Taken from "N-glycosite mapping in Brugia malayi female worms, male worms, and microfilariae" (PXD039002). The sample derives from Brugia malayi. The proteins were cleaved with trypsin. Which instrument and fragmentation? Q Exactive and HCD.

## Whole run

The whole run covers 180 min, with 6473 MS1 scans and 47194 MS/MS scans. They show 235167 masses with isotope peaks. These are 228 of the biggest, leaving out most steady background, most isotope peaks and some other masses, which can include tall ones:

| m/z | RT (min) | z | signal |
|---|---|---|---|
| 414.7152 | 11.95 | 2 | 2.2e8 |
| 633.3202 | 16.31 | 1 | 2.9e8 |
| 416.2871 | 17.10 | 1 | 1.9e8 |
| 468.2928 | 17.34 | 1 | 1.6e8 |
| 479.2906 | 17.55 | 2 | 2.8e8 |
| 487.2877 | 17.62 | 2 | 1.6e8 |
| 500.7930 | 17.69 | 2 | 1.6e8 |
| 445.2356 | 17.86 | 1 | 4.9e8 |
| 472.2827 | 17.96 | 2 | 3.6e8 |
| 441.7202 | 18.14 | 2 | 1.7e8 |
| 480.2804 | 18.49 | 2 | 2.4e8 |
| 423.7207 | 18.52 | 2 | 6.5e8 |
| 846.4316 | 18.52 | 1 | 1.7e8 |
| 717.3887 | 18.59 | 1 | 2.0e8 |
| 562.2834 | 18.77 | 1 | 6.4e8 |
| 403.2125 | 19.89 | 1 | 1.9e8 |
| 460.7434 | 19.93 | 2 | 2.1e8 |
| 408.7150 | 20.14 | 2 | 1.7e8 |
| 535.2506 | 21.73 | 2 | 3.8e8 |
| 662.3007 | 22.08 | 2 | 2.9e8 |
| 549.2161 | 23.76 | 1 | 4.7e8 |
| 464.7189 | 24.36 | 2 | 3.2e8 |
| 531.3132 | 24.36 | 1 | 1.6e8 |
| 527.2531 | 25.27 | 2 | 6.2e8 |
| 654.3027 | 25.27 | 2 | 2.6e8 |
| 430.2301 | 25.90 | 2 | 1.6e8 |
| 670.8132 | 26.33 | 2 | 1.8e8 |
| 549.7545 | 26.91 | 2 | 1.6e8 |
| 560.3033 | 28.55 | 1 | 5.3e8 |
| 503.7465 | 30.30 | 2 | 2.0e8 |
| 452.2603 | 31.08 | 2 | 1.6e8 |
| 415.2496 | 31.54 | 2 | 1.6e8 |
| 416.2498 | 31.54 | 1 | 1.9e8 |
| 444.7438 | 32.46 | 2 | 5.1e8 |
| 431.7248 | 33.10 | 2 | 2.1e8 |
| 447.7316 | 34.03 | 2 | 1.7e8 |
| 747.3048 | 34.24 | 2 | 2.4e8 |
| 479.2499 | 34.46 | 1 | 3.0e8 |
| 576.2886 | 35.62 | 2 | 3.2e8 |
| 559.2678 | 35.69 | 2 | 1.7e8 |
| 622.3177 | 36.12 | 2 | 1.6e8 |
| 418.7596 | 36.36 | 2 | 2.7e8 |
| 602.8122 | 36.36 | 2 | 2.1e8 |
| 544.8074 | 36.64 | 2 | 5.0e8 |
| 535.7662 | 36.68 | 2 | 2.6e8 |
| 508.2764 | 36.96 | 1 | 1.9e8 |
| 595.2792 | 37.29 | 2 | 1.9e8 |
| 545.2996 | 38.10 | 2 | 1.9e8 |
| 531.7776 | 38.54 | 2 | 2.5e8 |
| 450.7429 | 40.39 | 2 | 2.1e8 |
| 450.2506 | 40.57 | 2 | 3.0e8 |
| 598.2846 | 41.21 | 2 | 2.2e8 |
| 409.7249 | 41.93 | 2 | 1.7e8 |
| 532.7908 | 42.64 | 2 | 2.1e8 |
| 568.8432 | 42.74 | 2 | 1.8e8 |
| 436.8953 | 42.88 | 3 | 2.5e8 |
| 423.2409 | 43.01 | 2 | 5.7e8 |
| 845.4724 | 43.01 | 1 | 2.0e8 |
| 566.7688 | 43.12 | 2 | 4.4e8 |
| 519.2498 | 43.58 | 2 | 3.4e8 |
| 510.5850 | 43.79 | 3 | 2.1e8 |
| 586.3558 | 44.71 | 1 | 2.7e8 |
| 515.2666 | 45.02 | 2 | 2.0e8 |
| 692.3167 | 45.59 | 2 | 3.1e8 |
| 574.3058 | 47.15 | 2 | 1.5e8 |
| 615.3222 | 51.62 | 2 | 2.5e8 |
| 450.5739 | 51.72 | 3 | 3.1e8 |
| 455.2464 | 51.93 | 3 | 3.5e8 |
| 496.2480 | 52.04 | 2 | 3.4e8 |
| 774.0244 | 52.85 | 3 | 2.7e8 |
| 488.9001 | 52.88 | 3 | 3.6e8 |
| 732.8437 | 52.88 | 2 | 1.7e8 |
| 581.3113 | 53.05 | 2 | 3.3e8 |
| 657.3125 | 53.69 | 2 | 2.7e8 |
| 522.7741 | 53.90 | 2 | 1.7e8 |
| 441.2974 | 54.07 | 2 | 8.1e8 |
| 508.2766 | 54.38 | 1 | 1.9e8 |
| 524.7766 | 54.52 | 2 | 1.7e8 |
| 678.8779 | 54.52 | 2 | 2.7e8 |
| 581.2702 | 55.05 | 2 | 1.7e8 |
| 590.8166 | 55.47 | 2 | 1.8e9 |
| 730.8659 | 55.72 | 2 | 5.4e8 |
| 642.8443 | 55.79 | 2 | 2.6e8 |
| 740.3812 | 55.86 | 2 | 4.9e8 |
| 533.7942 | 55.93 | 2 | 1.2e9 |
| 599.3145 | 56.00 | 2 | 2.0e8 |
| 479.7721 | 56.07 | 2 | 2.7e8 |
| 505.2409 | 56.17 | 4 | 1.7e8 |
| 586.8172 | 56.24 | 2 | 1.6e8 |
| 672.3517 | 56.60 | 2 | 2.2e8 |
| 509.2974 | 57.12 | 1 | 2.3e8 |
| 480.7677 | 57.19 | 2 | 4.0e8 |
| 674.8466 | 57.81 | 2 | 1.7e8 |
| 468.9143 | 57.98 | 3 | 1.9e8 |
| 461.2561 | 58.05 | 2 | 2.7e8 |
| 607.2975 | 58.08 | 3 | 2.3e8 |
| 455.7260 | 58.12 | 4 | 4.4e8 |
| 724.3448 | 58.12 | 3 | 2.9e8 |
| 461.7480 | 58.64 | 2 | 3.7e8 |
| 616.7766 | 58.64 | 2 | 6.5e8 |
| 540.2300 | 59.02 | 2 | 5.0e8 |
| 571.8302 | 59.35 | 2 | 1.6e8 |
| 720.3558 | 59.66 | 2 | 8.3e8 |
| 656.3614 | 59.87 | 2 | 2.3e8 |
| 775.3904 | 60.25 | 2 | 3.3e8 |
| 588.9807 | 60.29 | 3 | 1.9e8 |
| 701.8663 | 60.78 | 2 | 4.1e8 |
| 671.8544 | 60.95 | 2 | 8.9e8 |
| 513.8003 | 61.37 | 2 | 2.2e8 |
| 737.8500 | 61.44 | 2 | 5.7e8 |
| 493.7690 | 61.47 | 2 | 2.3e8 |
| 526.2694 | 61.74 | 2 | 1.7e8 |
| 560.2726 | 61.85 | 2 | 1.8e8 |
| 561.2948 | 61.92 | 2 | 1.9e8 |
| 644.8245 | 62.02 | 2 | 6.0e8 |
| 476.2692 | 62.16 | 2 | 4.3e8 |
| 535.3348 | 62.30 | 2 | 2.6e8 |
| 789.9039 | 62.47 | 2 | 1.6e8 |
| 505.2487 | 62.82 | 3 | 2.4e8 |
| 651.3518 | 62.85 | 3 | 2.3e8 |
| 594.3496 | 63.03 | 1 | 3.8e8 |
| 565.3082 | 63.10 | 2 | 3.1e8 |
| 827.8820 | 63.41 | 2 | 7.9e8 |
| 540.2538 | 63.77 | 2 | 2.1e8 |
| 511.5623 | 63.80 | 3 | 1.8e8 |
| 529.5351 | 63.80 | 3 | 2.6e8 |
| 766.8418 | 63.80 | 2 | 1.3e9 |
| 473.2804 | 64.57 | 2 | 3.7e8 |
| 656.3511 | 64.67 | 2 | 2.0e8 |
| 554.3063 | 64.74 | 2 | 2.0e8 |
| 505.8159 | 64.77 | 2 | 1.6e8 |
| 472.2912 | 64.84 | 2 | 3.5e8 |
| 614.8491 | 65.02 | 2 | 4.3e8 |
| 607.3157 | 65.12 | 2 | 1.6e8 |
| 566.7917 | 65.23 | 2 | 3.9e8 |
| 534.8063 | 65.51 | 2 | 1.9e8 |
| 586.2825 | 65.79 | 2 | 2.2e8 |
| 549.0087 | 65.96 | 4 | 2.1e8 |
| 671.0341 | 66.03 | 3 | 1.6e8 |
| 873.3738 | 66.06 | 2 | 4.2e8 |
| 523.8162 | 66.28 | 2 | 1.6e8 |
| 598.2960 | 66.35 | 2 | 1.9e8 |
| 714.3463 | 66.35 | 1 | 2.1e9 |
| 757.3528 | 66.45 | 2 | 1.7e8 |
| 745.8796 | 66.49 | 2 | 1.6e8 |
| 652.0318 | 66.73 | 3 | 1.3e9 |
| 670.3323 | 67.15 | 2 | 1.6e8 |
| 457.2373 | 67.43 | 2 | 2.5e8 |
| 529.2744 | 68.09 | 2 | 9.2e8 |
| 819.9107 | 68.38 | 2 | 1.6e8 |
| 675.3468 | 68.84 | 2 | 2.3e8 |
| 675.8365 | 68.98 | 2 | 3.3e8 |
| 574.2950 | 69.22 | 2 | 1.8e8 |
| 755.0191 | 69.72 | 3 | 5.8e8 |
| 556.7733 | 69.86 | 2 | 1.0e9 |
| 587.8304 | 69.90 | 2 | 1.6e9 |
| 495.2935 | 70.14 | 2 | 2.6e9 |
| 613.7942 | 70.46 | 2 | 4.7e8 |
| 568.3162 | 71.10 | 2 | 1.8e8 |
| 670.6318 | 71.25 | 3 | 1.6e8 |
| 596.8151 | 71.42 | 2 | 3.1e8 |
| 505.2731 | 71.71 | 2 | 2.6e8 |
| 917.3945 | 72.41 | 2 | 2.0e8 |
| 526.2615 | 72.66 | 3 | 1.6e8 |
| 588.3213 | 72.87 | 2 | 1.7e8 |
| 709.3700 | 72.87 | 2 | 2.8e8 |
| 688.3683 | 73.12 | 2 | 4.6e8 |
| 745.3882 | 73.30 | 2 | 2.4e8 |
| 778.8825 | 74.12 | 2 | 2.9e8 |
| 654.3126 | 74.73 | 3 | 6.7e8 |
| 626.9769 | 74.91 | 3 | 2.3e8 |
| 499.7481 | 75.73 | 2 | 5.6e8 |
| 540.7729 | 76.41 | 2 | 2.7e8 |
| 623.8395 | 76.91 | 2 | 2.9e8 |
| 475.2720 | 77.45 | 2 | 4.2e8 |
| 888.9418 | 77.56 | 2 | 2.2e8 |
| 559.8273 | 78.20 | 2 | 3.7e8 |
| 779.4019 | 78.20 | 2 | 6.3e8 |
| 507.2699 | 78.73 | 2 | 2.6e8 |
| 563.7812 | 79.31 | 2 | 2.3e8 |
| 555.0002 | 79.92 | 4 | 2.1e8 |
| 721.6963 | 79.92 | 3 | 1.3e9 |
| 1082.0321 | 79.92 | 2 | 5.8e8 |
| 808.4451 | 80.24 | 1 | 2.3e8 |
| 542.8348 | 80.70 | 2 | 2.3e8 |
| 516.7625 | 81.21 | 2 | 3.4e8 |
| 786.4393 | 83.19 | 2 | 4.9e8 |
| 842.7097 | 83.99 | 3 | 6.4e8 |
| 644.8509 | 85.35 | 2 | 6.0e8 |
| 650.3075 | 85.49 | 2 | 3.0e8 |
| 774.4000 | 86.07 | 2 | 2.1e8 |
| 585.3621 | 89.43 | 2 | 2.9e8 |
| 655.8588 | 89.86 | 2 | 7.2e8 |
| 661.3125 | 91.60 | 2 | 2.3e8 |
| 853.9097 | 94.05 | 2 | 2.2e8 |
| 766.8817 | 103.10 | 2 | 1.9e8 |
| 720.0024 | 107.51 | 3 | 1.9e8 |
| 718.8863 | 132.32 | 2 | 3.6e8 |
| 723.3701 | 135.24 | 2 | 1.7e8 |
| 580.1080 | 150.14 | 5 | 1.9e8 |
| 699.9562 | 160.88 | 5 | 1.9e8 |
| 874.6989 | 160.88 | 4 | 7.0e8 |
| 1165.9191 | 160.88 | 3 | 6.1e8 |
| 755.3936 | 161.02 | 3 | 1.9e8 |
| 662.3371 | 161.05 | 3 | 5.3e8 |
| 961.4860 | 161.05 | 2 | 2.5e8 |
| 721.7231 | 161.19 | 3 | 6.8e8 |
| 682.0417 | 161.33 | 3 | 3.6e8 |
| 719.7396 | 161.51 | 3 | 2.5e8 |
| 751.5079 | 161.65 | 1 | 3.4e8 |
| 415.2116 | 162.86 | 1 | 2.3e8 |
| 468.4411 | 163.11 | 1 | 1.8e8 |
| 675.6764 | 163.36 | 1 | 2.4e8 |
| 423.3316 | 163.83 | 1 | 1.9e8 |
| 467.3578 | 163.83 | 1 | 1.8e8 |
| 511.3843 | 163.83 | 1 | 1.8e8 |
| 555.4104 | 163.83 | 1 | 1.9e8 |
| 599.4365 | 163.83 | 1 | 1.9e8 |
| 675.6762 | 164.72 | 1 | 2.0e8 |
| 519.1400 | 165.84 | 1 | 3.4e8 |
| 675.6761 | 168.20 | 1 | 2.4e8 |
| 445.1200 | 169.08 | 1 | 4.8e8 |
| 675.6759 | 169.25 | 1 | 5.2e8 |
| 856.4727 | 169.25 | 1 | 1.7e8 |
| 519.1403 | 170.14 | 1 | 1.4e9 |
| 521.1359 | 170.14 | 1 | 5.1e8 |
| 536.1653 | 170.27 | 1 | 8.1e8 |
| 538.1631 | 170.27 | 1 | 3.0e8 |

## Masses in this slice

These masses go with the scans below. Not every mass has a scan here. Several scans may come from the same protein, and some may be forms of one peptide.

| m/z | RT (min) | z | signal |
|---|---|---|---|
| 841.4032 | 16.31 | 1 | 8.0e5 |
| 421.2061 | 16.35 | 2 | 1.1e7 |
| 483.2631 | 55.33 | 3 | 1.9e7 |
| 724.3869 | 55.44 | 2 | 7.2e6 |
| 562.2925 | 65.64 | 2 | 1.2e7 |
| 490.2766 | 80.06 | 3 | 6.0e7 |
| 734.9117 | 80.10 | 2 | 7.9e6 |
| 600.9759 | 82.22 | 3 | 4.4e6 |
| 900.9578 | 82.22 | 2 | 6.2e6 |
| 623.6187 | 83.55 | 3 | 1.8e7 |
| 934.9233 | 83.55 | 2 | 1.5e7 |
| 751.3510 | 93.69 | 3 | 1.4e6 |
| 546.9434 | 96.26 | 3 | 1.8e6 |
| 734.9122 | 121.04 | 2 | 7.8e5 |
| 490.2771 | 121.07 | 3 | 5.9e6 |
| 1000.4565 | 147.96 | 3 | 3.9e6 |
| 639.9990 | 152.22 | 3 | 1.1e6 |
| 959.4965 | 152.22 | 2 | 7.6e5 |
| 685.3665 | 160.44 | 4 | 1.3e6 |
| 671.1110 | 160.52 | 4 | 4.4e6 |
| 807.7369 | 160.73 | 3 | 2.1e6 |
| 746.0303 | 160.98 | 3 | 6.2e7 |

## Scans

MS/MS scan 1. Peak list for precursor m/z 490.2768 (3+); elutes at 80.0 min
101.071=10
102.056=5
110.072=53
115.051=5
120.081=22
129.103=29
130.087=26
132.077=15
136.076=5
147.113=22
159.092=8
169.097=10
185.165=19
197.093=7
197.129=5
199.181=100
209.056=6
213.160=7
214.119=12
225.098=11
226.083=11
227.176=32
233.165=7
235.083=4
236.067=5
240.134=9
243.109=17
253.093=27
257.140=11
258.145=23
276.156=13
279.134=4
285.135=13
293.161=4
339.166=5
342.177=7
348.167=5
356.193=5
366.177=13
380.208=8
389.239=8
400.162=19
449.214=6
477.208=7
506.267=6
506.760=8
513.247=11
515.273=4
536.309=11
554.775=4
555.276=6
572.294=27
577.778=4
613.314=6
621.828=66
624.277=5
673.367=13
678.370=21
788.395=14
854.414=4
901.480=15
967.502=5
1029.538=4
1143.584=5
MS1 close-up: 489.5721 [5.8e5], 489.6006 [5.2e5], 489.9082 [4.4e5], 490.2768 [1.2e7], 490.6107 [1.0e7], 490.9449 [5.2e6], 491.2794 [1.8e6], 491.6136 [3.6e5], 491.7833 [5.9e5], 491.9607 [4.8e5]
ID: LLVNQLDHFIEK
Estimated confidence: near certain
Protein: BMA-SPP-10 (bma-spp-10, A0A1U7F3L5)
Annotated peaks:
* 147.113 = y1
* 276.156 = y2
* 389.239 = y3
* 536.309 = y4
* 673.367 = y5
* 788.395 = y6
* 901.480 = y7
* 1029.538 = y8
* 515.273 = y8++
* 1143.584 = y9
* 572.294 = y9++
* 621.828 = y10++
* 678.370 = y11++
* 227.176 = b2
* 129.103 = y1-H2O
* 130.087 = y1-NH3
* 258.145 = y2-H2O
* 506.267 = y8-H2O++
* 506.760 = y8-NH3++
* 613.314 = y10-NH3++
* 199.181 = a2
* 185.165 = int(LV-CO)
* 213.160 = int(LV)
* 214.119 = int(VN)
* 225.098 = int(DH-CO)
* 243.109 = int(NQ)
* 253.093 = int(DH)
* 257.140 = int(HF-CO)
* 285.135 = int(HF)
* 342.177 = int(VNQ)
* 356.193 = int(NQL)
* 366.177 = int(LDH)
* 400.162 = int(DHF)
* 513.247 = int(LDHF)
* 101.071 = imm. Q
* 102.056 = imm. E
* 110.072 = imm. H
* 120.081 = imm. F

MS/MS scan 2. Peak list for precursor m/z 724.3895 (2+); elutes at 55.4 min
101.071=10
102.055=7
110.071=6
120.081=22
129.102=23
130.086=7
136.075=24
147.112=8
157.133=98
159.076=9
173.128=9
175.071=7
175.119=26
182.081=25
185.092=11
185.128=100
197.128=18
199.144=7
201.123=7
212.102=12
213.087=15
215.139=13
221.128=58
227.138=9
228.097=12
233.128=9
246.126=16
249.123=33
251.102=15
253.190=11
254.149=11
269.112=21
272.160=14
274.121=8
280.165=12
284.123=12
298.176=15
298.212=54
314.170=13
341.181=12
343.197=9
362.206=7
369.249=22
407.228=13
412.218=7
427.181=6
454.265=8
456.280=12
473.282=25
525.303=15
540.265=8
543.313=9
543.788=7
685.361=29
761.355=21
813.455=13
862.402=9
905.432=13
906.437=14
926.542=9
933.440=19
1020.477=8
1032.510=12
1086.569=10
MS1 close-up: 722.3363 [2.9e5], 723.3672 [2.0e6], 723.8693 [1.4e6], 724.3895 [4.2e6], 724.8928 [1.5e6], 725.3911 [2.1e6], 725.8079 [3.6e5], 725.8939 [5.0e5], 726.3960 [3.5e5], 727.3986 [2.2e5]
ID: TFIC[Carbamidomethyl]IKPDAVQR
Estimated confidence: near certain
Protein: Nucleoside diphosphate kinase (NDK, P48817)
Annotated peaks:
* 175.119 = y1
* 473.282 = y4
* 685.361 = y6
* 813.455 = y7
* 407.228 = y7++
* 926.542 = y8
* 1086.569 = y9
* 543.788 = y9++
* 249.123 = b2
* 362.206 = b3
* 221.128 = a2
* 284.123 = int(PDA)
* 341.181 = int(KPD)
* 412.218 = int(KPDA)
* 454.265 = int(IKPD)
* 101.071 = imm. Q
* 120.081 = imm. F
Probable co-eluting peptide: ITTVVATPGYGPDR/2 at m/z 723.88, with b2 215.139, y7 761.355, y8 862.402, y9 933.440, y10 1032.510

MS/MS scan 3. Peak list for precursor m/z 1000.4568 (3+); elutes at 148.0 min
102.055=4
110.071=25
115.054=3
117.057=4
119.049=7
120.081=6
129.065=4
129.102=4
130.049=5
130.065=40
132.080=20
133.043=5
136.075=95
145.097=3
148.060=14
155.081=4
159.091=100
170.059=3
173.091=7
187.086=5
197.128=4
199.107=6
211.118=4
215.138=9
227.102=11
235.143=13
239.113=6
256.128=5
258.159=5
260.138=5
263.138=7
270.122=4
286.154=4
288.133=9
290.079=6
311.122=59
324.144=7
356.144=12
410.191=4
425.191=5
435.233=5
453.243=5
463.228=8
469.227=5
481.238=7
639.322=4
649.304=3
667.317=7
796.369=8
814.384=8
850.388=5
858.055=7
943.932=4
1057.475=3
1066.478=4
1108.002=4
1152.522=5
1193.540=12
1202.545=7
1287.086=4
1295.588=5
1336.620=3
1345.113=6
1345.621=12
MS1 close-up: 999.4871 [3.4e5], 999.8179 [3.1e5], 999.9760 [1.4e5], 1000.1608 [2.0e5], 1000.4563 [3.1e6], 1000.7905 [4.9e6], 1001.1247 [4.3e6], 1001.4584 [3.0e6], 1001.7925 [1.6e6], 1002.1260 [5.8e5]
ID: EITHWFKPEELC[Carbamidomethyl]EWSSATATWVYE
Estimated confidence: very likely
Protein: Nucleoside diphosphate kinase (NDK, P48817)
Annotated peaks:
* 148.060 = y1
* 311.122 = y2
* 410.191 = y3
* 481.238 = b4
* 667.317 = b5
* 814.384 = b6
* 850.388 = b13++
* 1202.545 = b20++
* 1295.588 = b21++
* 1345.113 = b22++
* 130.049 = y1-H2O
* 463.228 = b4-H2O
* 796.369 = b6-H2O
* 1057.475 = b17-NH3++
* 1193.540 = b20-H2O++
* 102.055 = a1
* 215.138 = a2
* 453.243 = a4
* 639.322 = a5
* 145.097 = int(AT-CO)
* 155.081 = int(AT-H2O)
* 173.091 = int(AT)
* 199.107 = int(PE-CO)
* 211.118 = int(TH-CO)
* 227.102 = int(PE)
* 235.143 = int(VY-CO)
* 239.113 = int(TH)
* 258.159 = int(WV-CO)
* 260.138 = int(TW-CO)
* 263.138 = int(VY)
* 270.122 = int(TW-H2O)
* 286.154 = int(WV)
* 288.133 = int(TW)
* 290.079 = int(C[Carbamidomethyl]E)
* 324.144 = int(HW)
* 356.144 = int(PEE)
* 425.191 = int(THW)
* 469.227 = int(PEEL)
* 110.071 = imm. H
* 120.081 = imm. F
* 133.043 = imm. C(cam)
* 136.075 = imm. Y
* 159.091 = imm. W
* 1345.621 = b22++ M+1

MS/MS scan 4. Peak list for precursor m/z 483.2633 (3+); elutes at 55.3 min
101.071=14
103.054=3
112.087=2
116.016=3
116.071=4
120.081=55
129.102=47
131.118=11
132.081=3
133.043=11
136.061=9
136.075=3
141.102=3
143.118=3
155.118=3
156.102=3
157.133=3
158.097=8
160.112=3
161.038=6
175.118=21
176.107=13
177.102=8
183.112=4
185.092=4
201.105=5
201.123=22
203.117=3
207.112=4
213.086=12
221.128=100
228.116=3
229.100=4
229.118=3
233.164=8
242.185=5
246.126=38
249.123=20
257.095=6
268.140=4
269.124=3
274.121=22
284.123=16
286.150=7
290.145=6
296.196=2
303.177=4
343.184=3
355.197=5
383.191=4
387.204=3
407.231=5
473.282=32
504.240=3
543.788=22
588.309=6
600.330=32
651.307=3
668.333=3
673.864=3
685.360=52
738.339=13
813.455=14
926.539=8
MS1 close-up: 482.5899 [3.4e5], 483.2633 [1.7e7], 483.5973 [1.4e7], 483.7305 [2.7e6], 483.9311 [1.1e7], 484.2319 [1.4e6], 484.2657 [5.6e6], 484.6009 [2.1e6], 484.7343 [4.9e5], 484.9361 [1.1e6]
The same neutral mass as scan 2, in a different charge state and at about the same time. The peaks in common include scan 2's b2, y1, y4, y6, y7, y7++, y8 and y9++.
ID: TFIC[Carbamidomethyl]IKPDAVQR
Estimated confidence: near certain
Protein: Nucleoside diphosphate kinase (NDK, P48817)
Annotated peaks:
* 175.118 = y1
* 303.177 = y2
* 473.282 = y4
* 588.309 = y5
* 685.360 = y6
* 343.184 = y6++
* 813.455 = y7
* 407.231 = y7++
* 926.539 = y8
* 543.788 = y9++
* 600.330 = y10++
* 673.864 = y11++
* 249.123 = b2
* 286.150 = y2-NH3
* 668.333 = y6-NH3
* 221.128 = a2
* 185.092 = int(PD-CO)
* 213.086 = int(PD)
* 242.185 = int(IK)
* 246.126 = int(IC[Carbamidomethyl]-CO)
* 274.121 = int(IC[Carbamidomethyl])
* 284.123 = int(PDA)
* 383.191 = int(PDAV)
* 387.204 = int(IC[Carbamidomethyl]I)
* 101.071 = imm. Q
* 112.087 = imm. R-NH3
* 120.081 = imm. F
* 133.043 = imm. C(cam)

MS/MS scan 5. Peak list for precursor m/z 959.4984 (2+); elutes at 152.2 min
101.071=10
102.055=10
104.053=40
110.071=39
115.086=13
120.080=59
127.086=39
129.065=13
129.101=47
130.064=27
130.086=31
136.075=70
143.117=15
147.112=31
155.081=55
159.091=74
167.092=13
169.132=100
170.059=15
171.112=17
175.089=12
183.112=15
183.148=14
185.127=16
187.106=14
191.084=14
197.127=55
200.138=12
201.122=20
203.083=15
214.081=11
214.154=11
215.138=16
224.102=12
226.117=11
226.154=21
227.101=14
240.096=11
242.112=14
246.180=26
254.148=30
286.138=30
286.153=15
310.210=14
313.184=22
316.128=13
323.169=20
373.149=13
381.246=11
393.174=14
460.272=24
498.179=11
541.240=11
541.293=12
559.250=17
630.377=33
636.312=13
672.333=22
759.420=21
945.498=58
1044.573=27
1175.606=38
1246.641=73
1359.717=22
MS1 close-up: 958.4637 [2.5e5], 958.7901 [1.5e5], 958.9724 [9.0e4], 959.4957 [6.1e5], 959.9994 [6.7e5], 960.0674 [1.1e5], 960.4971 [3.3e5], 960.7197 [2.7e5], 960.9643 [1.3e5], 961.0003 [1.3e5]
ID: MSSGPVIAMVWEGLDVVK
Estimated confidence: near certain
Protein: Nucleoside diphosphate kinase (NDK, P48817)
Annotated peaks:
* 147.112 = y1
* 246.180 = y2
* 460.272 = y4
* 630.377 = y6
* 759.420 = y7
* 945.498 = y8
* 1044.573 = y9
* 1175.606 = y10
* 1246.641 = y11
* 1359.717 = y12
* 559.250 = b6
* 672.333 = b7
* 129.101 = y1-H2O
* 130.086 = y1-NH3
* 541.240 = b6-H2O
* 191.084 = a2
* 224.102 = int(SGP-H2O)
* 242.112 = int(SGP)
* 254.148 = int(GPV)
* 286.138 = int(GLD)
* 310.210 = int(PVI)
* 373.149 = int(WEG)
* 381.246 = int(PVIA)
* 102.055 = imm. E
* 104.053 = imm. M
* 159.091 = imm. W

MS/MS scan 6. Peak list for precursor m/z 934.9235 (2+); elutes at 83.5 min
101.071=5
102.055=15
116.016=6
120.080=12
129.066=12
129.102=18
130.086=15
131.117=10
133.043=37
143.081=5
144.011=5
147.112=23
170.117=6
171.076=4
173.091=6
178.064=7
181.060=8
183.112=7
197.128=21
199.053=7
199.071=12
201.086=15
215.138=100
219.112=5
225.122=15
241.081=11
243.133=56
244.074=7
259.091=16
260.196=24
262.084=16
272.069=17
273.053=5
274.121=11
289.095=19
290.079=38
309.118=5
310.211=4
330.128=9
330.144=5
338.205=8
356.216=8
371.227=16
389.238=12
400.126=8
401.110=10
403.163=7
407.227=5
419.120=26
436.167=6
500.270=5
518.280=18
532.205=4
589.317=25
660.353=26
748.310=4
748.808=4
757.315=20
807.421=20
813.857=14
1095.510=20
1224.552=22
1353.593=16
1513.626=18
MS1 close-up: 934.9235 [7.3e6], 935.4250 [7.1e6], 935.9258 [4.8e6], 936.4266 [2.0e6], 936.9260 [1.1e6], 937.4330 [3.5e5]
ID: ELIC[Carbamidomethyl]EEC[Carbamidomethyl]QFAAEELK
Estimated confidence: near certain
Protein: BMA-SPP-10 (bma-spp-10, A0A1U7F3L5)
Annotated peaks:
* 147.112 = y1
* 260.196 = y2
* 389.238 = y3
* 518.280 = y4
* 589.317 = y5
* 660.353 = y6
* 807.421 = y7
* 1095.510 = y9
* 1224.552 = y10
* 1353.593 = y11
* 1513.626 = y12
* 757.315 = y12++
* 813.857 = y13++
* 243.133 = b2
* 356.216 = b3
* 129.102 = y1-H2O
* 130.086 = y1-NH3
* 371.227 = y3-H2O
* 500.270 = y4-H2O
* 748.310 = y12-H2O++
* 748.808 = y12-NH3++
* 225.122 = b2-H2O
* 338.205 = b3-H2O
* 102.055 = a1
* 215.138 = a2
* 143.081 = int(AA)
* 173.091 = int(AE-CO)
* 201.086 = int(AE)
* 219.112 = int(FA)
* 241.081 = int(EE-H2O)
* 259.091 = int(EE)
* 262.084 = int(C[Carbamidomethyl]E-CO)
* 272.069 = int(C[Carbamidomethyl]E-H2O)
* 274.121 = int(IC[Carbamidomethyl])
* 289.095 = int(C[Carbamidomethyl]Q)
* 290.079 = int(C[Carbamidomethyl]E)
* 330.128 = int(AEE)
* 401.110 = int(C[Carbamidomethyl]EE-H2O)
* 403.163 = int(IC[Carbamidomethyl]E)
* 419.120 = int(C[Carbamidomethyl]EE)
* 532.205 = int(IC[Carbamidomethyl]EE)
* 101.071 = imm. Q
* 120.080 = imm. F
* 133.043 = imm. C(cam)

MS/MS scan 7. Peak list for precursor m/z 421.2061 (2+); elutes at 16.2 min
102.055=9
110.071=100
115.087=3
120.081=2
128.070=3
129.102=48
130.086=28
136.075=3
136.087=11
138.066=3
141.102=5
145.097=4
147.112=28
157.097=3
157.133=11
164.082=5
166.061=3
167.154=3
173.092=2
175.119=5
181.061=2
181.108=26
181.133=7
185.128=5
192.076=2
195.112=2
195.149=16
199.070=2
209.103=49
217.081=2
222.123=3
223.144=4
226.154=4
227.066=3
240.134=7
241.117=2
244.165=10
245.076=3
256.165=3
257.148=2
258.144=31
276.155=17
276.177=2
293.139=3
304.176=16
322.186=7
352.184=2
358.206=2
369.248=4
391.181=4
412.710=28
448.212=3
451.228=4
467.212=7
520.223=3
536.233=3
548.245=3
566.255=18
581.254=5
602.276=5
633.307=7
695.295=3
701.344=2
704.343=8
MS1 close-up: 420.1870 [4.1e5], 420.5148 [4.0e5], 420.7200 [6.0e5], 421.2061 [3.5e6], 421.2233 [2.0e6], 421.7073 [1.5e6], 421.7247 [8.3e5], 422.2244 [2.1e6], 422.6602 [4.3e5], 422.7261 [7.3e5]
ID: HAIEDEK
Estimated confidence: near certain
Protein: BMA-SPP-10 (bma-spp-10, A0A1U7F3L5)
Annotated peaks:
* 147.112 = y1
* 276.155 = y2
* 391.181 = y3
* 520.223 = y4
* 633.307 = y5
* 704.343 = y6
* 209.103 = b2
* 322.186 = b3
* 451.228 = b4
* 566.255 = b5
* 695.295 = b6
* 129.102 = y1-H2O
* 130.086 = y1-NH3
* 258.144 = y2-H2O
* 304.176 = b3-H2O
* 548.245 = b5-H2O
* 181.108 = a2
* 157.133 = int(AI-CO)
* 185.128 = int(AI)
* 217.081 = int(ED-CO)
* 227.066 = int(ED-H2O)
* 245.076 = int(ED)
* 102.055 = imm. E
* 110.071 = imm. H

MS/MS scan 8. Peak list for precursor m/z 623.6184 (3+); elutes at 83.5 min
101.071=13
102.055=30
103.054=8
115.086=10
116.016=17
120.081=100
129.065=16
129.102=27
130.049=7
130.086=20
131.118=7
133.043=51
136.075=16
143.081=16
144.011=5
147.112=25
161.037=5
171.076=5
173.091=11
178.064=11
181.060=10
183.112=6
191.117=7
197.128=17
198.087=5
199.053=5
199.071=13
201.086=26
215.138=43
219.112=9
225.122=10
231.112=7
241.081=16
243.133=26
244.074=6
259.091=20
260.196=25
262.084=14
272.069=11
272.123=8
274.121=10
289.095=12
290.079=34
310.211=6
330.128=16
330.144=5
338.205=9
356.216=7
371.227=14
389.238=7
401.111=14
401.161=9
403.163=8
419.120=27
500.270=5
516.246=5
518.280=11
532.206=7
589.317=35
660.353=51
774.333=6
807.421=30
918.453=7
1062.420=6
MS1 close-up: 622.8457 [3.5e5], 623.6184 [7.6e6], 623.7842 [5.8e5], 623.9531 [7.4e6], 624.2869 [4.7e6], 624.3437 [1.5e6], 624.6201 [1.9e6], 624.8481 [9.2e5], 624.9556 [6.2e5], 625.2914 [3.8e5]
Same neutral mass as scan 6, at another charge and at about the same time. Recurring here: scan 6's b3, y1, y2, y3, y4, y5, y6 and y7.
ID: ELIC[Carbamidomethyl]EEC[Carbamidomethyl]QFAAEELK
Estimated confidence: near certain
Protein: BMA-SPP-10 (bma-spp-10, A0A1U7F3L5)
Annotated peaks:
* 147.112 = y1
* 260.196 = y2
* 389.238 = y3
* 518.280 = y4
* 589.317 = y5
* 660.353 = y6
* 807.421 = y7
* 243.133 = b2
* 356.216 = b3
* 516.246 = b4
* 774.333 = b6
* 1062.420 = b8
* 129.102 = y1-H2O
* 130.086 = y1-NH3
* 371.227 = y3-H2O
* 500.270 = y4-H2O
* 918.453 = y8-NH3
* 225.122 = b2-H2O
* 338.205 = b3-H2O
* 102.055 = a1
* 215.138 = a2
* 115.086 = int(AA-CO)
* 143.081 = int(AA)
* 173.091 = int(AE-CO)
* 191.117 = int(FA-CO)
* 201.086 = int(AE)
* 219.112 = int(FA)
* 241.081 = int(EE-H2O)
* 259.091 = int(EE)
* 262.084 = int(C[Carbamidomethyl]E-CO)
* 272.069 = int(C[Carbamidomethyl]E-H2O)
* 272.123 = int(AAE)
* 274.121 = int(IC[Carbamidomethyl])
* 289.095 = int(C[Carbamidomethyl]Q)
* 290.079 = int(C[Carbamidomethyl]E)
* 330.128 = int(AEE)
* 401.111 = int(C[Carbamidomethyl]EE-H2O)
* 403.163 = int(IC[Carbamidomethyl]E)
* 419.120 = int(C[Carbamidomethyl]EE)
* 532.206 = int(IC[Carbamidomethyl]EE)
* 101.071 = imm. Q
* 120.081 = imm. F
* 133.043 = imm. C(cam)

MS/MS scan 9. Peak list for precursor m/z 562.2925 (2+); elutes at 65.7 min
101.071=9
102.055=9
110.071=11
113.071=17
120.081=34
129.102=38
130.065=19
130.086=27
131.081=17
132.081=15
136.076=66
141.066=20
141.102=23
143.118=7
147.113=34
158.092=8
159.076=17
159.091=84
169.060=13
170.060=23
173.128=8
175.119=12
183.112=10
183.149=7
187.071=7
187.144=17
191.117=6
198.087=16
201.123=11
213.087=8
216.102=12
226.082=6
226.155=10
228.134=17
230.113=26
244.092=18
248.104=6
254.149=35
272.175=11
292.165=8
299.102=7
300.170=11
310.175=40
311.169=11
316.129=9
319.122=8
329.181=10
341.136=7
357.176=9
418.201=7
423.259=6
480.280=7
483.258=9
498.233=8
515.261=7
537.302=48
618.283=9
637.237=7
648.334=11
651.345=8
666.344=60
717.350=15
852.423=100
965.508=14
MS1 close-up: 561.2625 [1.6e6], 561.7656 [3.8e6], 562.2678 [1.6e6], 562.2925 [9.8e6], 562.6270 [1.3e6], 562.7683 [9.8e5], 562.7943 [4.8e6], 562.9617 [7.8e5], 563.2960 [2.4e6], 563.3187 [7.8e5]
ID: GTIWEGGLYK
Estimated confidence: near certain
Protein: UBIQUITIN_CONJUGAT_2 domain-containing protein (Bma-ubc-9, A0A4E9EQ86)
Annotated peaks:
* 147.113 = y1
* 310.175 = y2
* 423.259 = y3
* 480.280 = y4
* 537.302 = y5
* 666.344 = y6
* 852.423 = y7
* 965.508 = y8
* 483.258 = y8++
* 159.076 = b2
* 129.102 = y1-H2O
* 130.086 = y1-NH3
* 292.165 = y2-H2O
* 648.334 = y6-H2O
* 418.201 = y7-NH3++
* 141.066 = b2-H2O
* 254.149 = b3-H2O
* 131.081 = a2
* 169.060 = int(EG-H2O)
* 187.071 = int(EG)
* 226.082 = int(EGG-H2O)
* 228.134 = int(GGL)
* 244.092 = int(EGG)
* 272.175 = int(IW-CO)
* 300.170 = int(IW)
* 316.129 = int(WE)
* 357.176 = int(EGGL)
* 102.055 = imm. E
* 136.076 = imm. Y
* 159.091 = imm. W

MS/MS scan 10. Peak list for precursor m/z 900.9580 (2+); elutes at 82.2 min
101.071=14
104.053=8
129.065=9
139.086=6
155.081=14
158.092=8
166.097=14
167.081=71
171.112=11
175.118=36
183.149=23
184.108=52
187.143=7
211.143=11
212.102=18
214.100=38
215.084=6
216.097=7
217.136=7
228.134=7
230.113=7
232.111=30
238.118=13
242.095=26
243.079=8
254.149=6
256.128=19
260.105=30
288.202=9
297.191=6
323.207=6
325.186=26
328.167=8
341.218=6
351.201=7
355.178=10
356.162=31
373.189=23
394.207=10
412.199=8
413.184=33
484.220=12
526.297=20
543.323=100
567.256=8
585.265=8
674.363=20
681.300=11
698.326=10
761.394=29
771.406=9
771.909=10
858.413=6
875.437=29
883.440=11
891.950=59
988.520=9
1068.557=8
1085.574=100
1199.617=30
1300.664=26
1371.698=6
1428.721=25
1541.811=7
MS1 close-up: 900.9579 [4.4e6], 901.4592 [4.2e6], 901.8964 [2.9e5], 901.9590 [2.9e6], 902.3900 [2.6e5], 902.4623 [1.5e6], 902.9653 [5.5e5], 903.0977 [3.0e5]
ID: QMLGATNPLNSMPGTIR
Estimated confidence: near certain
Protein: Nucleoside diphosphate kinase (NDK, P48817)
Annotated peaks:
* 175.118 = y1
* 288.202 = y2
* 543.323 = y5
* 674.363 = y6
* 761.394 = y7
* 875.437 = y8
* 988.520 = y9
* 1085.574 = y10
* 1199.617 = y11
* 1300.664 = y12
* 1371.698 = y13
* 1428.721 = y14
* 1541.811 = y15
* 771.406 = y15++
* 260.105 = b2
* 373.189 = b3
* 158.092 = y1-NH3
* 526.297 = y5-NH3
* 858.413 = y8-NH3
* 1068.557 = y10-NH3
* 242.095 = b2-H2O
* 243.079 = b2-NH3
* 355.178 = b3-H2O
* 356.162 = b3-NH3
* 412.199 = b4-H2O
* 413.184 = b4-NH3
* 484.220 = b5-NH3
* 585.265 = b6-NH3
* 698.326 = b7-H2O
* 101.071 = a1
* 232.111 = a2
* 891.950 = precursor-H2O++
* 129.065 = int(GA)
* 155.081 = int(PG)
* 171.112 = int(LG)
* 183.149 = int(PL-CO)
* 184.108 = int(NP-CO)
* 211.143 = int(PL)
* 212.102 = int(NP)
* 216.097 = int(TN)
* 228.134 = int(LN)
* 230.113 = int(GAT)
* 238.118 = int(PGT-H2O)
* 256.128 = int(PGT)
* 325.186 = int(NPL)
* 104.053 = imm. M
* 771.909 = y15++ M+1

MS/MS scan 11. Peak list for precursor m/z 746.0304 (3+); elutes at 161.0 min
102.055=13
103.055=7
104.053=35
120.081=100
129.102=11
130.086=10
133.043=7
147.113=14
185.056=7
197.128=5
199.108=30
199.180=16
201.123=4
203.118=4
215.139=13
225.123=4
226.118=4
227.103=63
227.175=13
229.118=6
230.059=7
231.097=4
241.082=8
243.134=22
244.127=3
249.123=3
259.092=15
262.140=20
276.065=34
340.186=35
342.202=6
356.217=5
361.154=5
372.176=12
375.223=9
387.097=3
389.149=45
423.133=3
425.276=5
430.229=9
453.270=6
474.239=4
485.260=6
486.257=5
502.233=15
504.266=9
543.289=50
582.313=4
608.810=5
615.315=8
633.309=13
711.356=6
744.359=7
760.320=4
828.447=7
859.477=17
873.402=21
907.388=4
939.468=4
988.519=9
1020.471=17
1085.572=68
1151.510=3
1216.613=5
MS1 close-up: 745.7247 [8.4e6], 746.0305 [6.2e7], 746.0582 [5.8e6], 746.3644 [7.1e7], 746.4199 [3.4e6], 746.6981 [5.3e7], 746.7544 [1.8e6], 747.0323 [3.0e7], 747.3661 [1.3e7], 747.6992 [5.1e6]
ID: C[Carbamidomethyl]DLLLEEFMPELIEELDK
Estimated confidence: near certain
Protein: BMA-SPP-10 (bma-spp-10, A0A1U7F3L5)
Annotated peaks:
* 147.113 = y1
* 262.140 = y2
* 375.223 = y3
* 504.266 = y4
* 633.309 = y5
* 859.477 = y7
* 988.519 = y8
* 1085.572 = y9
* 543.289 = y9++
* 1216.613 = y10
* 608.810 = y10++
* 276.065 = b2
* 389.149 = b3
* 502.233 = b4
* 615.315 = b5
* 744.359 = b6
* 873.402 = b7
* 1020.471 = b8
* 1151.510 = b9
* 129.102 = y1-H2O
* 130.086 = y1-NH3
* 244.127 = y2-H2O
* 486.257 = y4-H2O
* 133.043 = a1
* 361.154 = a3
* 474.239 = a4
* 199.108 = int(PE-CO)
* 199.180 = int(LL-CO)
* 201.123 = int(DL-CO)
* 215.139 = int(LE-CO)
* 225.123 = int(LE-H2O)
* 227.103 = int(PE)
* 227.175 = int(LL)
* 229.118 = int(DL)
* 231.097 = int(EE-CO)
* 241.082 = int(EE-H2O)
* 243.134 = int(LE)
* 259.092 = int(EE)
* 340.186 = int(PEL)
* 342.202 = int(DLL)
* 356.217 = int(LLE)
* 372.176 = int(LEE)
* 453.270 = int(PELI)
* 485.260 = int(LLEE)
* 582.313 = int(PELIE)
* 711.356 = int(PELIEE)
* 102.055 = imm. E
* 104.053 = imm. M
* 120.081 = imm. F

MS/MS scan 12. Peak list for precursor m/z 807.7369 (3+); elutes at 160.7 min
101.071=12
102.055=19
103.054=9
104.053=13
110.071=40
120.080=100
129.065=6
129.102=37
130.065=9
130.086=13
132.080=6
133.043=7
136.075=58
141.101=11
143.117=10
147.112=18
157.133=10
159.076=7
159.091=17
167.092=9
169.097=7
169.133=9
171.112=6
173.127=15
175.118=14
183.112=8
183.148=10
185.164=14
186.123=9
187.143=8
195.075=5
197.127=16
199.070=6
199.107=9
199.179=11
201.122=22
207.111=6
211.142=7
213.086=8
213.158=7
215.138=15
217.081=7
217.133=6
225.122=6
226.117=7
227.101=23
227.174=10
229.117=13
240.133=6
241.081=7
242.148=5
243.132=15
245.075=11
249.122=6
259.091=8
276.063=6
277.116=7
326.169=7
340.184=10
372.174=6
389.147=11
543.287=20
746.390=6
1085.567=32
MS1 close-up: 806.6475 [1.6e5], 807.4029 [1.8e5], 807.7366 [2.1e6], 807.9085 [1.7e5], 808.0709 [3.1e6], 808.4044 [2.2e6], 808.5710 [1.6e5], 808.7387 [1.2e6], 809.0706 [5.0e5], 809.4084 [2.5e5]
Compared with scan 11, the neutral mass is about 185.12 Da heavier. Recurring here: that scan's y1, y9 and y9++.
ID: GKC[Carbamidomethyl]DLLLEEFMPELIEELDK
Estimated confidence: toss-up
Protein: BMA-SPP-10 (bma-spp-10, A0A1U7F3L5), if the peptide is right
Annotated peaks:
* 147.112 = y1
* 746.390 = y6
* 1085.567 = y9
* 543.287 = y9++
* 186.123 = b2
* 129.102 = y1-H2O
* 130.086 = y1-NH3
* 169.097 = b2-NH3
* 340.184 = int(PEL)
* 372.174 = int(LEE)
* 389.147 = int(C[Carbamidomethyl]DL)
* 102.055 = imm. E
* 104.053 = imm. M
* 120.080 = imm. F
* 133.043 = imm. C(cam)

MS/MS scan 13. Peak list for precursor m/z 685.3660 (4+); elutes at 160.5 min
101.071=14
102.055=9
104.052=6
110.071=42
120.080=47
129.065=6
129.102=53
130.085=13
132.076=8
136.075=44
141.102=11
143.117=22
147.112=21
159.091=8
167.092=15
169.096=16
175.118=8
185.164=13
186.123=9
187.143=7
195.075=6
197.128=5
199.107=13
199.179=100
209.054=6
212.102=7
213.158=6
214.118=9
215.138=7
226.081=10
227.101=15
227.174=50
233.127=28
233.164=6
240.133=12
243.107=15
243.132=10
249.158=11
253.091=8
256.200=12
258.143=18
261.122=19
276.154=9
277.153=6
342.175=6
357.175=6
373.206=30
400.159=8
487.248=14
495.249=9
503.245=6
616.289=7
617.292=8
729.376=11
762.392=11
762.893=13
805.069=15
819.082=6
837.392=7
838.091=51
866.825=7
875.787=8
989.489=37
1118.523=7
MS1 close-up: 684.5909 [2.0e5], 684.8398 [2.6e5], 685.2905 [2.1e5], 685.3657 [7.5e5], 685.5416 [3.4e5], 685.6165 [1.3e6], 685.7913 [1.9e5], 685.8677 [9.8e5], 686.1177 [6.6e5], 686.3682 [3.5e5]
ID: LLVNQLDH[Carbamidomethyl]FIEKLEPYLENPEK
Estimated confidence: toss-up
Close rivals: LLVNQLDHFIEK[Carbamidomethyl]LEPYLENPEK, long shot
The peaks do not settle the modification site.
Protein: BMA-SPP-10 (bma-spp-10, A0A1U7F3L5), if the peptide is right
Annotated peaks for the leading candidate:
* 147.112 = y1
* 276.154 = y2
* 373.206 = y3
* 487.248 = y4
* 616.289 = y5
* 729.376 = y6
* 989.489 = y8
* 495.249 = y8++
* 1118.523 = y9
* 805.069 = y19+++
* 838.091 = y20+++
* 875.787 = y21+++
* 227.174 = b2
* 129.102 = y1-H2O
* 130.085 = y1-NH3
* 258.143 = y2-H2O
* 199.179 = a2
* 185.164 = int(LV-CO)
* 186.123 = int(VN-CO)
* 199.107 = int(EP-CO)
* 212.102 = int(NP)
* 213.158 = int(LV)
* 214.118 = int(VN)
* 215.138 = int(IE-CO)
* 227.101 = int(EP)
* 233.127 = int(PY-CO)
* 243.107 = int(NQ)
* 243.132 = int(IE)
* 249.158 = int(YL-CO)
* 261.122 = int(PY)
* 277.153 = int(YL)
* 342.175 = int(VNQ)
* 357.175 = int(QLD)
* 503.245 = int(LEPY)
* 617.292 = int(PYLEN)
* 101.071 = imm. Q
* 102.055 = imm. E
* 110.071 = imm. H
* 120.080 = imm. F
* 136.075 = imm. Y

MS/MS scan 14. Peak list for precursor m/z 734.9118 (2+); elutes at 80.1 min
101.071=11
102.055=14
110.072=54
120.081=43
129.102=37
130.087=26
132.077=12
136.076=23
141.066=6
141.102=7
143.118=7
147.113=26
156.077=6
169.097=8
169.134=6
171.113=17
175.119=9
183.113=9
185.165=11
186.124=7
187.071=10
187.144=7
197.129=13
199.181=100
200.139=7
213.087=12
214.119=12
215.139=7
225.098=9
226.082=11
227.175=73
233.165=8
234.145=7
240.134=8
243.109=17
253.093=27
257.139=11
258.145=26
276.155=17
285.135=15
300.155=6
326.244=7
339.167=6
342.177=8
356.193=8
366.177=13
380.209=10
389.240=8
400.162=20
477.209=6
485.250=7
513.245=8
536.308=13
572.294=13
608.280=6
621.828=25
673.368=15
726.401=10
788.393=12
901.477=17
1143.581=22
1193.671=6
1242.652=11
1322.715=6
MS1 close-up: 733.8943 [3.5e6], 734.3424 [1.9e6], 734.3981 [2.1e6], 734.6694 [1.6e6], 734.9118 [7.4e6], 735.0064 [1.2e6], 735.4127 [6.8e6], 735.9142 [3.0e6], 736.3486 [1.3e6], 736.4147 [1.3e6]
Same neutral mass as scan 1, at another charge and at about the same time. Shared peaks include that scan's y3, y4, y5, y6, y7, y9, y9++ and y10++.
ID: LLVNQLDHFIEK
Estimated confidence: near certain
Protein: BMA-SPP-10 (bma-spp-10, A0A1U7F3L5)
Annotated peaks:
* 147.113 = y1
* 276.155 = y2
* 389.240 = y3
* 536.308 = y4
* 673.368 = y5
* 788.393 = y6
* 901.477 = y7
* 1143.581 = y9
* 572.294 = y9++
* 1242.652 = y10
* 621.828 = y10++
* 227.175 = b2
* 326.244 = b3
* 1193.671 = b10
* 1322.715 = b11
* 129.102 = y1-H2O
* 130.087 = y1-NH3
* 258.145 = y2-H2O
* 199.181 = a2
* 726.401 = precursor-NH3++
* 186.124 = int(VN-CO)
* 214.119 = int(VN)
* 225.098 = int(DH-CO)
* 243.109 = int(NQ)
* 253.093 = int(DH)
* 257.139 = int(HF-CO)
* 285.135 = int(HF)
* 342.177 = int(VNQ)
* 356.193 = int(NQL)
* 366.177 = int(LDH)
* 400.162 = int(DHF)
* 513.245 = int(LDHF)
* 101.071 = imm. Q
* 102.055 = imm. E
* 110.072 = imm. H
* 120.081 = imm. F

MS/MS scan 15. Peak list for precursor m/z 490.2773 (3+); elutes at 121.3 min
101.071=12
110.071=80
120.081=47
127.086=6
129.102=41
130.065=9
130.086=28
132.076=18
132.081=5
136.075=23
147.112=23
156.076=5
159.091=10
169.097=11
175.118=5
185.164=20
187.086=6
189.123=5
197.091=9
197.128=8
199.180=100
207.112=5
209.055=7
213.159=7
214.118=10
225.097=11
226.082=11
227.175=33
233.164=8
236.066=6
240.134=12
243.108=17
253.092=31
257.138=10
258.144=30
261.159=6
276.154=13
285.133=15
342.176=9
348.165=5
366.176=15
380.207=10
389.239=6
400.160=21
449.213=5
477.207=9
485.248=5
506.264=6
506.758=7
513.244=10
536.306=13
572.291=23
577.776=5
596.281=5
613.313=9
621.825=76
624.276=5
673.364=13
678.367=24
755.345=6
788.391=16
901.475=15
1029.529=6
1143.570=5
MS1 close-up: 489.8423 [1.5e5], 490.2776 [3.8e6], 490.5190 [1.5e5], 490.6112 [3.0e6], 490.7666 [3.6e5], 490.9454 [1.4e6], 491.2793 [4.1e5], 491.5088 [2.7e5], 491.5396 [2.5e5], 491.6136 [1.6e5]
The same neutral mass as scan 14, in a different charge state, but 41 min later. Shared peaks include that scan's y3, y4, y5, y6, y7, y9, y9++ and y10++.
ID: LLVNQLDHFIEK
Estimated confidence: near certain
Protein: BMA-SPP-10 (bma-spp-10, A0A1U7F3L5)
Annotated peaks:
* 147.112 = y1
* 276.154 = y2
* 389.239 = y3
* 536.306 = y4
* 673.364 = y5
* 788.391 = y6
* 901.475 = y7
* 1029.529 = y8
* 1143.570 = y9
* 572.291 = y9++
* 621.825 = y10++
* 678.367 = y11++
* 227.175 = b2
* 129.102 = y1-H2O
* 130.086 = y1-NH3
* 258.144 = y2-H2O
* 506.264 = y8-H2O++
* 506.758 = y8-NH3++
* 613.313 = y10-NH3++
* 199.180 = a2
* 185.164 = int(LV-CO)
* 213.159 = int(LV)
* 214.118 = int(VN)
* 225.097 = int(DH-CO)
* 233.164 = int(FI-CO)
* 243.108 = int(NQ)
* 253.092 = int(DH)
* 257.138 = int(HF-CO)
* 261.159 = int(FI)
* 285.133 = int(HF)
* 342.176 = int(VNQ)
* 366.176 = int(LDH)
* 400.160 = int(DHF)
* 513.244 = int(LDHF)
* 101.071 = imm. Q
* 110.071 = imm. H
* 120.081 = imm. F

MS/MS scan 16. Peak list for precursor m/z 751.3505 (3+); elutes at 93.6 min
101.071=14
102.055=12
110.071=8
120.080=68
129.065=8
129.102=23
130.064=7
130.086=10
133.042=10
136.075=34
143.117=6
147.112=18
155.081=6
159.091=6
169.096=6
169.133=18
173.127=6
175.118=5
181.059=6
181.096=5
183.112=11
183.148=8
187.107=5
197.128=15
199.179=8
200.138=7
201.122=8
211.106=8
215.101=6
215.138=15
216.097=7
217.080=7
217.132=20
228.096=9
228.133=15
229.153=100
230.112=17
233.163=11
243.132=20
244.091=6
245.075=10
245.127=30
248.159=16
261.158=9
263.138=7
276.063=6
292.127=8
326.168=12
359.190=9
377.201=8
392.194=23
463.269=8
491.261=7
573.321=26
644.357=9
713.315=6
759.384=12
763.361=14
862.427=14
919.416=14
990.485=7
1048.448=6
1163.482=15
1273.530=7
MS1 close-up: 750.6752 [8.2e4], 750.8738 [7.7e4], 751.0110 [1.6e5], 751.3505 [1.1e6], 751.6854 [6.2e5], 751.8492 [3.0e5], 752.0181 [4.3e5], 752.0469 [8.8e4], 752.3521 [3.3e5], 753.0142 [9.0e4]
ID: IEEPFFVQVDEC[Carbamidomethyl]DAPVETK
Estimated confidence: near certain
Protein: Uncharacterized protein (Bma-ppfr-2, A0A4E9EZ87)
Annotated peaks:
* 147.112 = y1
* 248.159 = y2
* 377.201 = y3
* 573.321 = y5
* 644.357 = y6
* 759.384 = y7
* 919.416 = y8
* 1048.448 = y9
* 1163.482 = y10
* 243.132 = b2
* 763.361 = b6
* 862.427 = b7
* 990.485 = b8
* 129.102 = y1-H2O
* 130.086 = y1-NH3
* 359.190 = y3-H2O
* 215.138 = a2
* 326.168 = int(PVE)
* 392.194 = int(PFF)
* 491.261 = int(PFFV)
* 101.071 = imm. Q
* 102.055 = imm. E
* 120.080 = imm. F
* 133.042 = imm. C(cam)

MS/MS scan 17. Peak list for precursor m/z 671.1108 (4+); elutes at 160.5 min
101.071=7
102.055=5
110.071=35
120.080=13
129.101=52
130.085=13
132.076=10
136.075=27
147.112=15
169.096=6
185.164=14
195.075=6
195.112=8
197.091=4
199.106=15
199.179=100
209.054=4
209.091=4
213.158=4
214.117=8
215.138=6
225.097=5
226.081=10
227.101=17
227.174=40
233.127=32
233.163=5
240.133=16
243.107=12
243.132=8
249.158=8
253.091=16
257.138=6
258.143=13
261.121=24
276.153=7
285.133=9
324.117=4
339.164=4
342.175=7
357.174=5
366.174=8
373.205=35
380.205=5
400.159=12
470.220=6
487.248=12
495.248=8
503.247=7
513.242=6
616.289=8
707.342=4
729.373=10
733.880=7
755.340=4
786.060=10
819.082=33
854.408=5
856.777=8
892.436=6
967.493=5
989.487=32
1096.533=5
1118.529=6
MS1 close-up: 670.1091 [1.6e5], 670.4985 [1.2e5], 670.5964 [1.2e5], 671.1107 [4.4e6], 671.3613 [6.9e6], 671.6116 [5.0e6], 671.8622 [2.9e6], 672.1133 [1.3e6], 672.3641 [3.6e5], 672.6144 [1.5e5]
Against scan 15, the neutral mass is about 1212.60 Da heavier. The peaks in common include that scan's b2, y1 and y2.
ID: LLVNQLDHFIEKLEPYLENPEK
Estimated confidence: near certain
Protein: BMA-SPP-10 (bma-spp-10, A0A1U7F3L5)
Annotated peaks:
* 147.112 = y1
* 276.153 = y2
* 373.205 = y3
* 487.248 = y4
* 616.289 = y5
* 729.373 = y6
* 892.436 = y7
* 989.487 = y8
* 495.248 = y8++
* 1118.529 = y9
* 786.060 = y19+++
* 819.082 = y20+++
* 856.777 = y21+++
* 227.174 = b2
* 129.101 = y1-H2O
* 130.085 = y1-NH3
* 258.143 = y2-H2O
* 470.220 = y4-NH3
* 199.179 = a2
* 185.164 = int(LV-CO)
* 199.106 = int(EP-CO)
* 209.091 = int(EP-H2O)
* 213.158 = int(LV)
* 214.117 = int(VN)
* 215.138 = int(IE-CO)
* 225.097 = int(DH-CO)
* 227.101 = int(EP)
* 233.127 = int(PY-CO)
* 243.107 = int(NQ)
* 243.132 = int(IE)
* 253.091 = int(DH)
* 257.138 = int(HF-CO)
* 261.121 = int(PY)
* 285.133 = int(HF)
* 342.175 = int(VNQ)
* 357.174 = int(QLD)
* 366.174 = int(LDH)
* 400.159 = int(DHF)
* 503.247 = int(LEPY)
* 513.242 = int(LDHF)
* 101.071 = imm. Q
* 102.055 = imm. E
* 110.071 = imm. H
* 120.080 = imm. F
* 136.075 = imm. Y

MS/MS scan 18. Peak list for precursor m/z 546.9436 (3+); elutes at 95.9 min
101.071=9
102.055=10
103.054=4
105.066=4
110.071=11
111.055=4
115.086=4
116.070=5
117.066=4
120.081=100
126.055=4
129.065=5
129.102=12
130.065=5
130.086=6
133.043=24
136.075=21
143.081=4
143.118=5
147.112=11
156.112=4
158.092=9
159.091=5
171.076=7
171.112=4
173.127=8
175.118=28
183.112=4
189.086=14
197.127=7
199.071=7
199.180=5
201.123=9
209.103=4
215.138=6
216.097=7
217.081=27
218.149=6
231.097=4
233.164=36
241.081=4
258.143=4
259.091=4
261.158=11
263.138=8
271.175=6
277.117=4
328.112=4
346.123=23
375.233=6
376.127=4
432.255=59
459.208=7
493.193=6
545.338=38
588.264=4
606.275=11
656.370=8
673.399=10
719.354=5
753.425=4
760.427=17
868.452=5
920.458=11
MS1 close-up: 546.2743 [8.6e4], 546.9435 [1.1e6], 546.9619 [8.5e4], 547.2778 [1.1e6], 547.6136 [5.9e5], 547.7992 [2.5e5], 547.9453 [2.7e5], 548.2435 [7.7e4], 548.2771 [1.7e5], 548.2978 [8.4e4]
ID: FISEEIC[Carbamidomethyl]SQLGSLR
Estimated confidence: near certain
Protein: BMA-SPP-10 (bma-spp-10, A0A1U7F3L5)
Annotated peaks:
* 175.118 = y1
* 375.233 = y3
* 432.255 = y4
* 545.338 = y5
* 673.399 = y6
* 760.427 = y7
* 920.458 = y8
* 261.158 = b2
* 606.275 = b5
* 719.354 = b6
* 158.092 = y1-NH3
* 271.175 = y2-NH3
* 656.370 = y6-NH3
* 588.264 = b5-H2O
* 233.164 = a2
* 143.118 = int(LG-CO)
* 171.112 = int(LG)
* 173.127 = int(IS-CO)
* 183.112 = int(IS-H2O)
* 189.086 = int(SE-CO)
* 199.071 = int(SE-H2O)
* 201.123 = int(IS)
* 216.097 = int(SQ)
* 217.081 = int(SE)
* 231.097 = int(EE-CO)
* 241.081 = int(EE-H2O)
* 258.143 = int(LGS)
* 259.091 = int(EE)
* 328.112 = int(SEE-H2O)
* 346.123 = int(SEE)
* 376.127 = int(C[Carbamidomethyl]SQ)
* 459.208 = int(ISEE)
* 101.071 = imm. Q
* 102.055 = imm. E
* 120.081 = imm. F
* 133.043 = imm. C(cam)

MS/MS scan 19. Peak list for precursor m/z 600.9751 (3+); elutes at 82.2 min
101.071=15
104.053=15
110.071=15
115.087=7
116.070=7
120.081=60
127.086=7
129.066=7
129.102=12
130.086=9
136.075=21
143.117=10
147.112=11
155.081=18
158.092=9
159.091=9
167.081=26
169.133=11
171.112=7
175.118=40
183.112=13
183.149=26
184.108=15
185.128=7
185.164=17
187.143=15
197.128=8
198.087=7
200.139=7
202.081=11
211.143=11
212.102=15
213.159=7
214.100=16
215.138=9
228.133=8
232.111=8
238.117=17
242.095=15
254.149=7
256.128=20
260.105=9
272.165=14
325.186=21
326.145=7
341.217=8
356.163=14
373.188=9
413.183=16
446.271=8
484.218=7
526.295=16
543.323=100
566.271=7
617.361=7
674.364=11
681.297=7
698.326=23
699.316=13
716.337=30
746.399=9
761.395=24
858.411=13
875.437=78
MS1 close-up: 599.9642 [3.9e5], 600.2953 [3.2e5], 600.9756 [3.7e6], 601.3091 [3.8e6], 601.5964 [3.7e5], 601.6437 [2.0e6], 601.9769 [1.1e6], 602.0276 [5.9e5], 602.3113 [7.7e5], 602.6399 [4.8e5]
The same neutral mass as scan 10, in a different charge state and at about the same time. Shared peaks include scan 10's b2, b3, y1, y5, y6, y7 and y8.
ID: QMLGATNPLNSMPGTIR
Estimated confidence: near certain
Protein: Nucleoside diphosphate kinase (NDK, P48817)
Annotated peaks:
* 175.118 = y1
* 446.271 = y4
* 543.323 = y5
* 272.165 = y5++
* 674.364 = y6
* 761.395 = y7
* 875.437 = y8
* 260.105 = b2
* 373.188 = b3
* 716.337 = b7
* 158.092 = y1-NH3
* 526.295 = y5-NH3
* 858.411 = y8-NH3
* 242.095 = b2-H2O
* 356.163 = b3-NH3
* 413.183 = b4-NH3
* 484.218 = b5-NH3
* 698.326 = b7-H2O
* 699.316 = b7-NH3
* 101.071 = a1
* 232.111 = a2
* 127.086 = int(PG-CO)
* 129.066 = int(GA)
* 143.117 = int(LG-CO)
* 155.081 = int(PG)
* 171.112 = int(LG)
* 183.149 = int(PL-CO)
* 184.108 = int(NP-CO)
* 187.143 = int(TI-CO)
* 197.128 = int(TI-H2O)
* 200.139 = int(LN-CO)
* 202.081 = int(NS)
* 211.143 = int(PL)
* 212.102 = int(NP)
* 215.138 = int(TI)
* 228.133 = int(LN)
* 238.117 = int(PGT-H2O)
* 256.128 = int(PGT)
* 325.186 = int(NPL)
* 104.053 = imm. M

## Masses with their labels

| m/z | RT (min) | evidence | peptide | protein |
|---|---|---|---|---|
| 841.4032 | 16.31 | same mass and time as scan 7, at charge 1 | HAIEDEK | bma-spp-10 |
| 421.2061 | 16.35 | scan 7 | HAIEDEK | bma-spp-10 |
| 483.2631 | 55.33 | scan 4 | TFIC[Carbamidomethyl]IKPDAVQR | NDK |
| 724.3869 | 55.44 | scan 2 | TFIC[Carbamidomethyl]IKPDAVQR | NDK |
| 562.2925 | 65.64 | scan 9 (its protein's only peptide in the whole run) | GTIWEGGLYK | Bma-ubc-9 (rests on one peptide) |
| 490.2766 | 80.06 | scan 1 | LLVNQLDHFIEK | bma-spp-10 |
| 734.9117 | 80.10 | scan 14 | LLVNQLDHFIEK | bma-spp-10 |
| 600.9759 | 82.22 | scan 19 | QMLGATNPLNSMPGTIR | NDK |
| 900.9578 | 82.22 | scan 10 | QMLGATNPLNSMPGTIR | NDK |
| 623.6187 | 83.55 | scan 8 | ELIC[Carbamidomethyl]EEC[Carbamidomethyl]QFAAEELK | bma-spp-10 |
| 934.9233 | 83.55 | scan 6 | ELIC[Carbamidomethyl]EEC[Carbamidomethyl]QFAAEELK | bma-spp-10 |
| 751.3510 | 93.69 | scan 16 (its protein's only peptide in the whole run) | IEEPFFVQVDEC[Carbamidomethyl]DAPVETK | Bma-ppfr-2 (rests on one peptide) |
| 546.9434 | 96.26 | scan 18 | FISEEIC[Carbamidomethyl]SQLGSLR | bma-spp-10 |
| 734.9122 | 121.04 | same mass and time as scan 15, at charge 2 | LLVNQLDHFIEK | bma-spp-10 |
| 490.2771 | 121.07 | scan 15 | LLVNQLDHFIEK | bma-spp-10 |
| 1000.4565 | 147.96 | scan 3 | EITHWFKPEELC[Carbamidomethyl]EWSSATATWVYE | NDK |
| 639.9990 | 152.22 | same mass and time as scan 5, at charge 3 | MSSGPVIAMVWEGLDVVK | NDK |
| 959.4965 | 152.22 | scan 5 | MSSGPVIAMVWEGLDVVK | NDK |
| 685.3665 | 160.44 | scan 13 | LLVNQLDH[Carbamidomethyl]FIEKLEPYLENPEK (only a guess) | bma-spp-10, if the peptide is right |
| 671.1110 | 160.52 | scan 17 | LLVNQLDHFIEKLEPYLENPEK | bma-spp-10 |
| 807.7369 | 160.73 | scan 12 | GKC[Carbamidomethyl]DLLLEEFMPELIEELDK (uncertain) | bma-spp-10, if the peptide is right |
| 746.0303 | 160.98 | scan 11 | C[Carbamidomethyl]DLLLEEFMPELIEELDK | bma-spp-10 |

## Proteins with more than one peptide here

- Scans 1, 6, 7, 8, 11, 14, 15, 17 and 18: 6 peptides of BMA-SPP-10 (bma-spp-10, A0A1U7F3L5). These scans cover residues 87-108, 143-164, 172-185 and 188-205 of its 350 residues. Scans 12 and 13 may belong here too.
- Scans 2, 3, 4, 5, 10 and 19: 4 peptides of Nucleoside diphosphate kinase (NDK, P48817). These scans cover residues 8-19, 69-86, 90-106 and 130-153 of its 153 residues.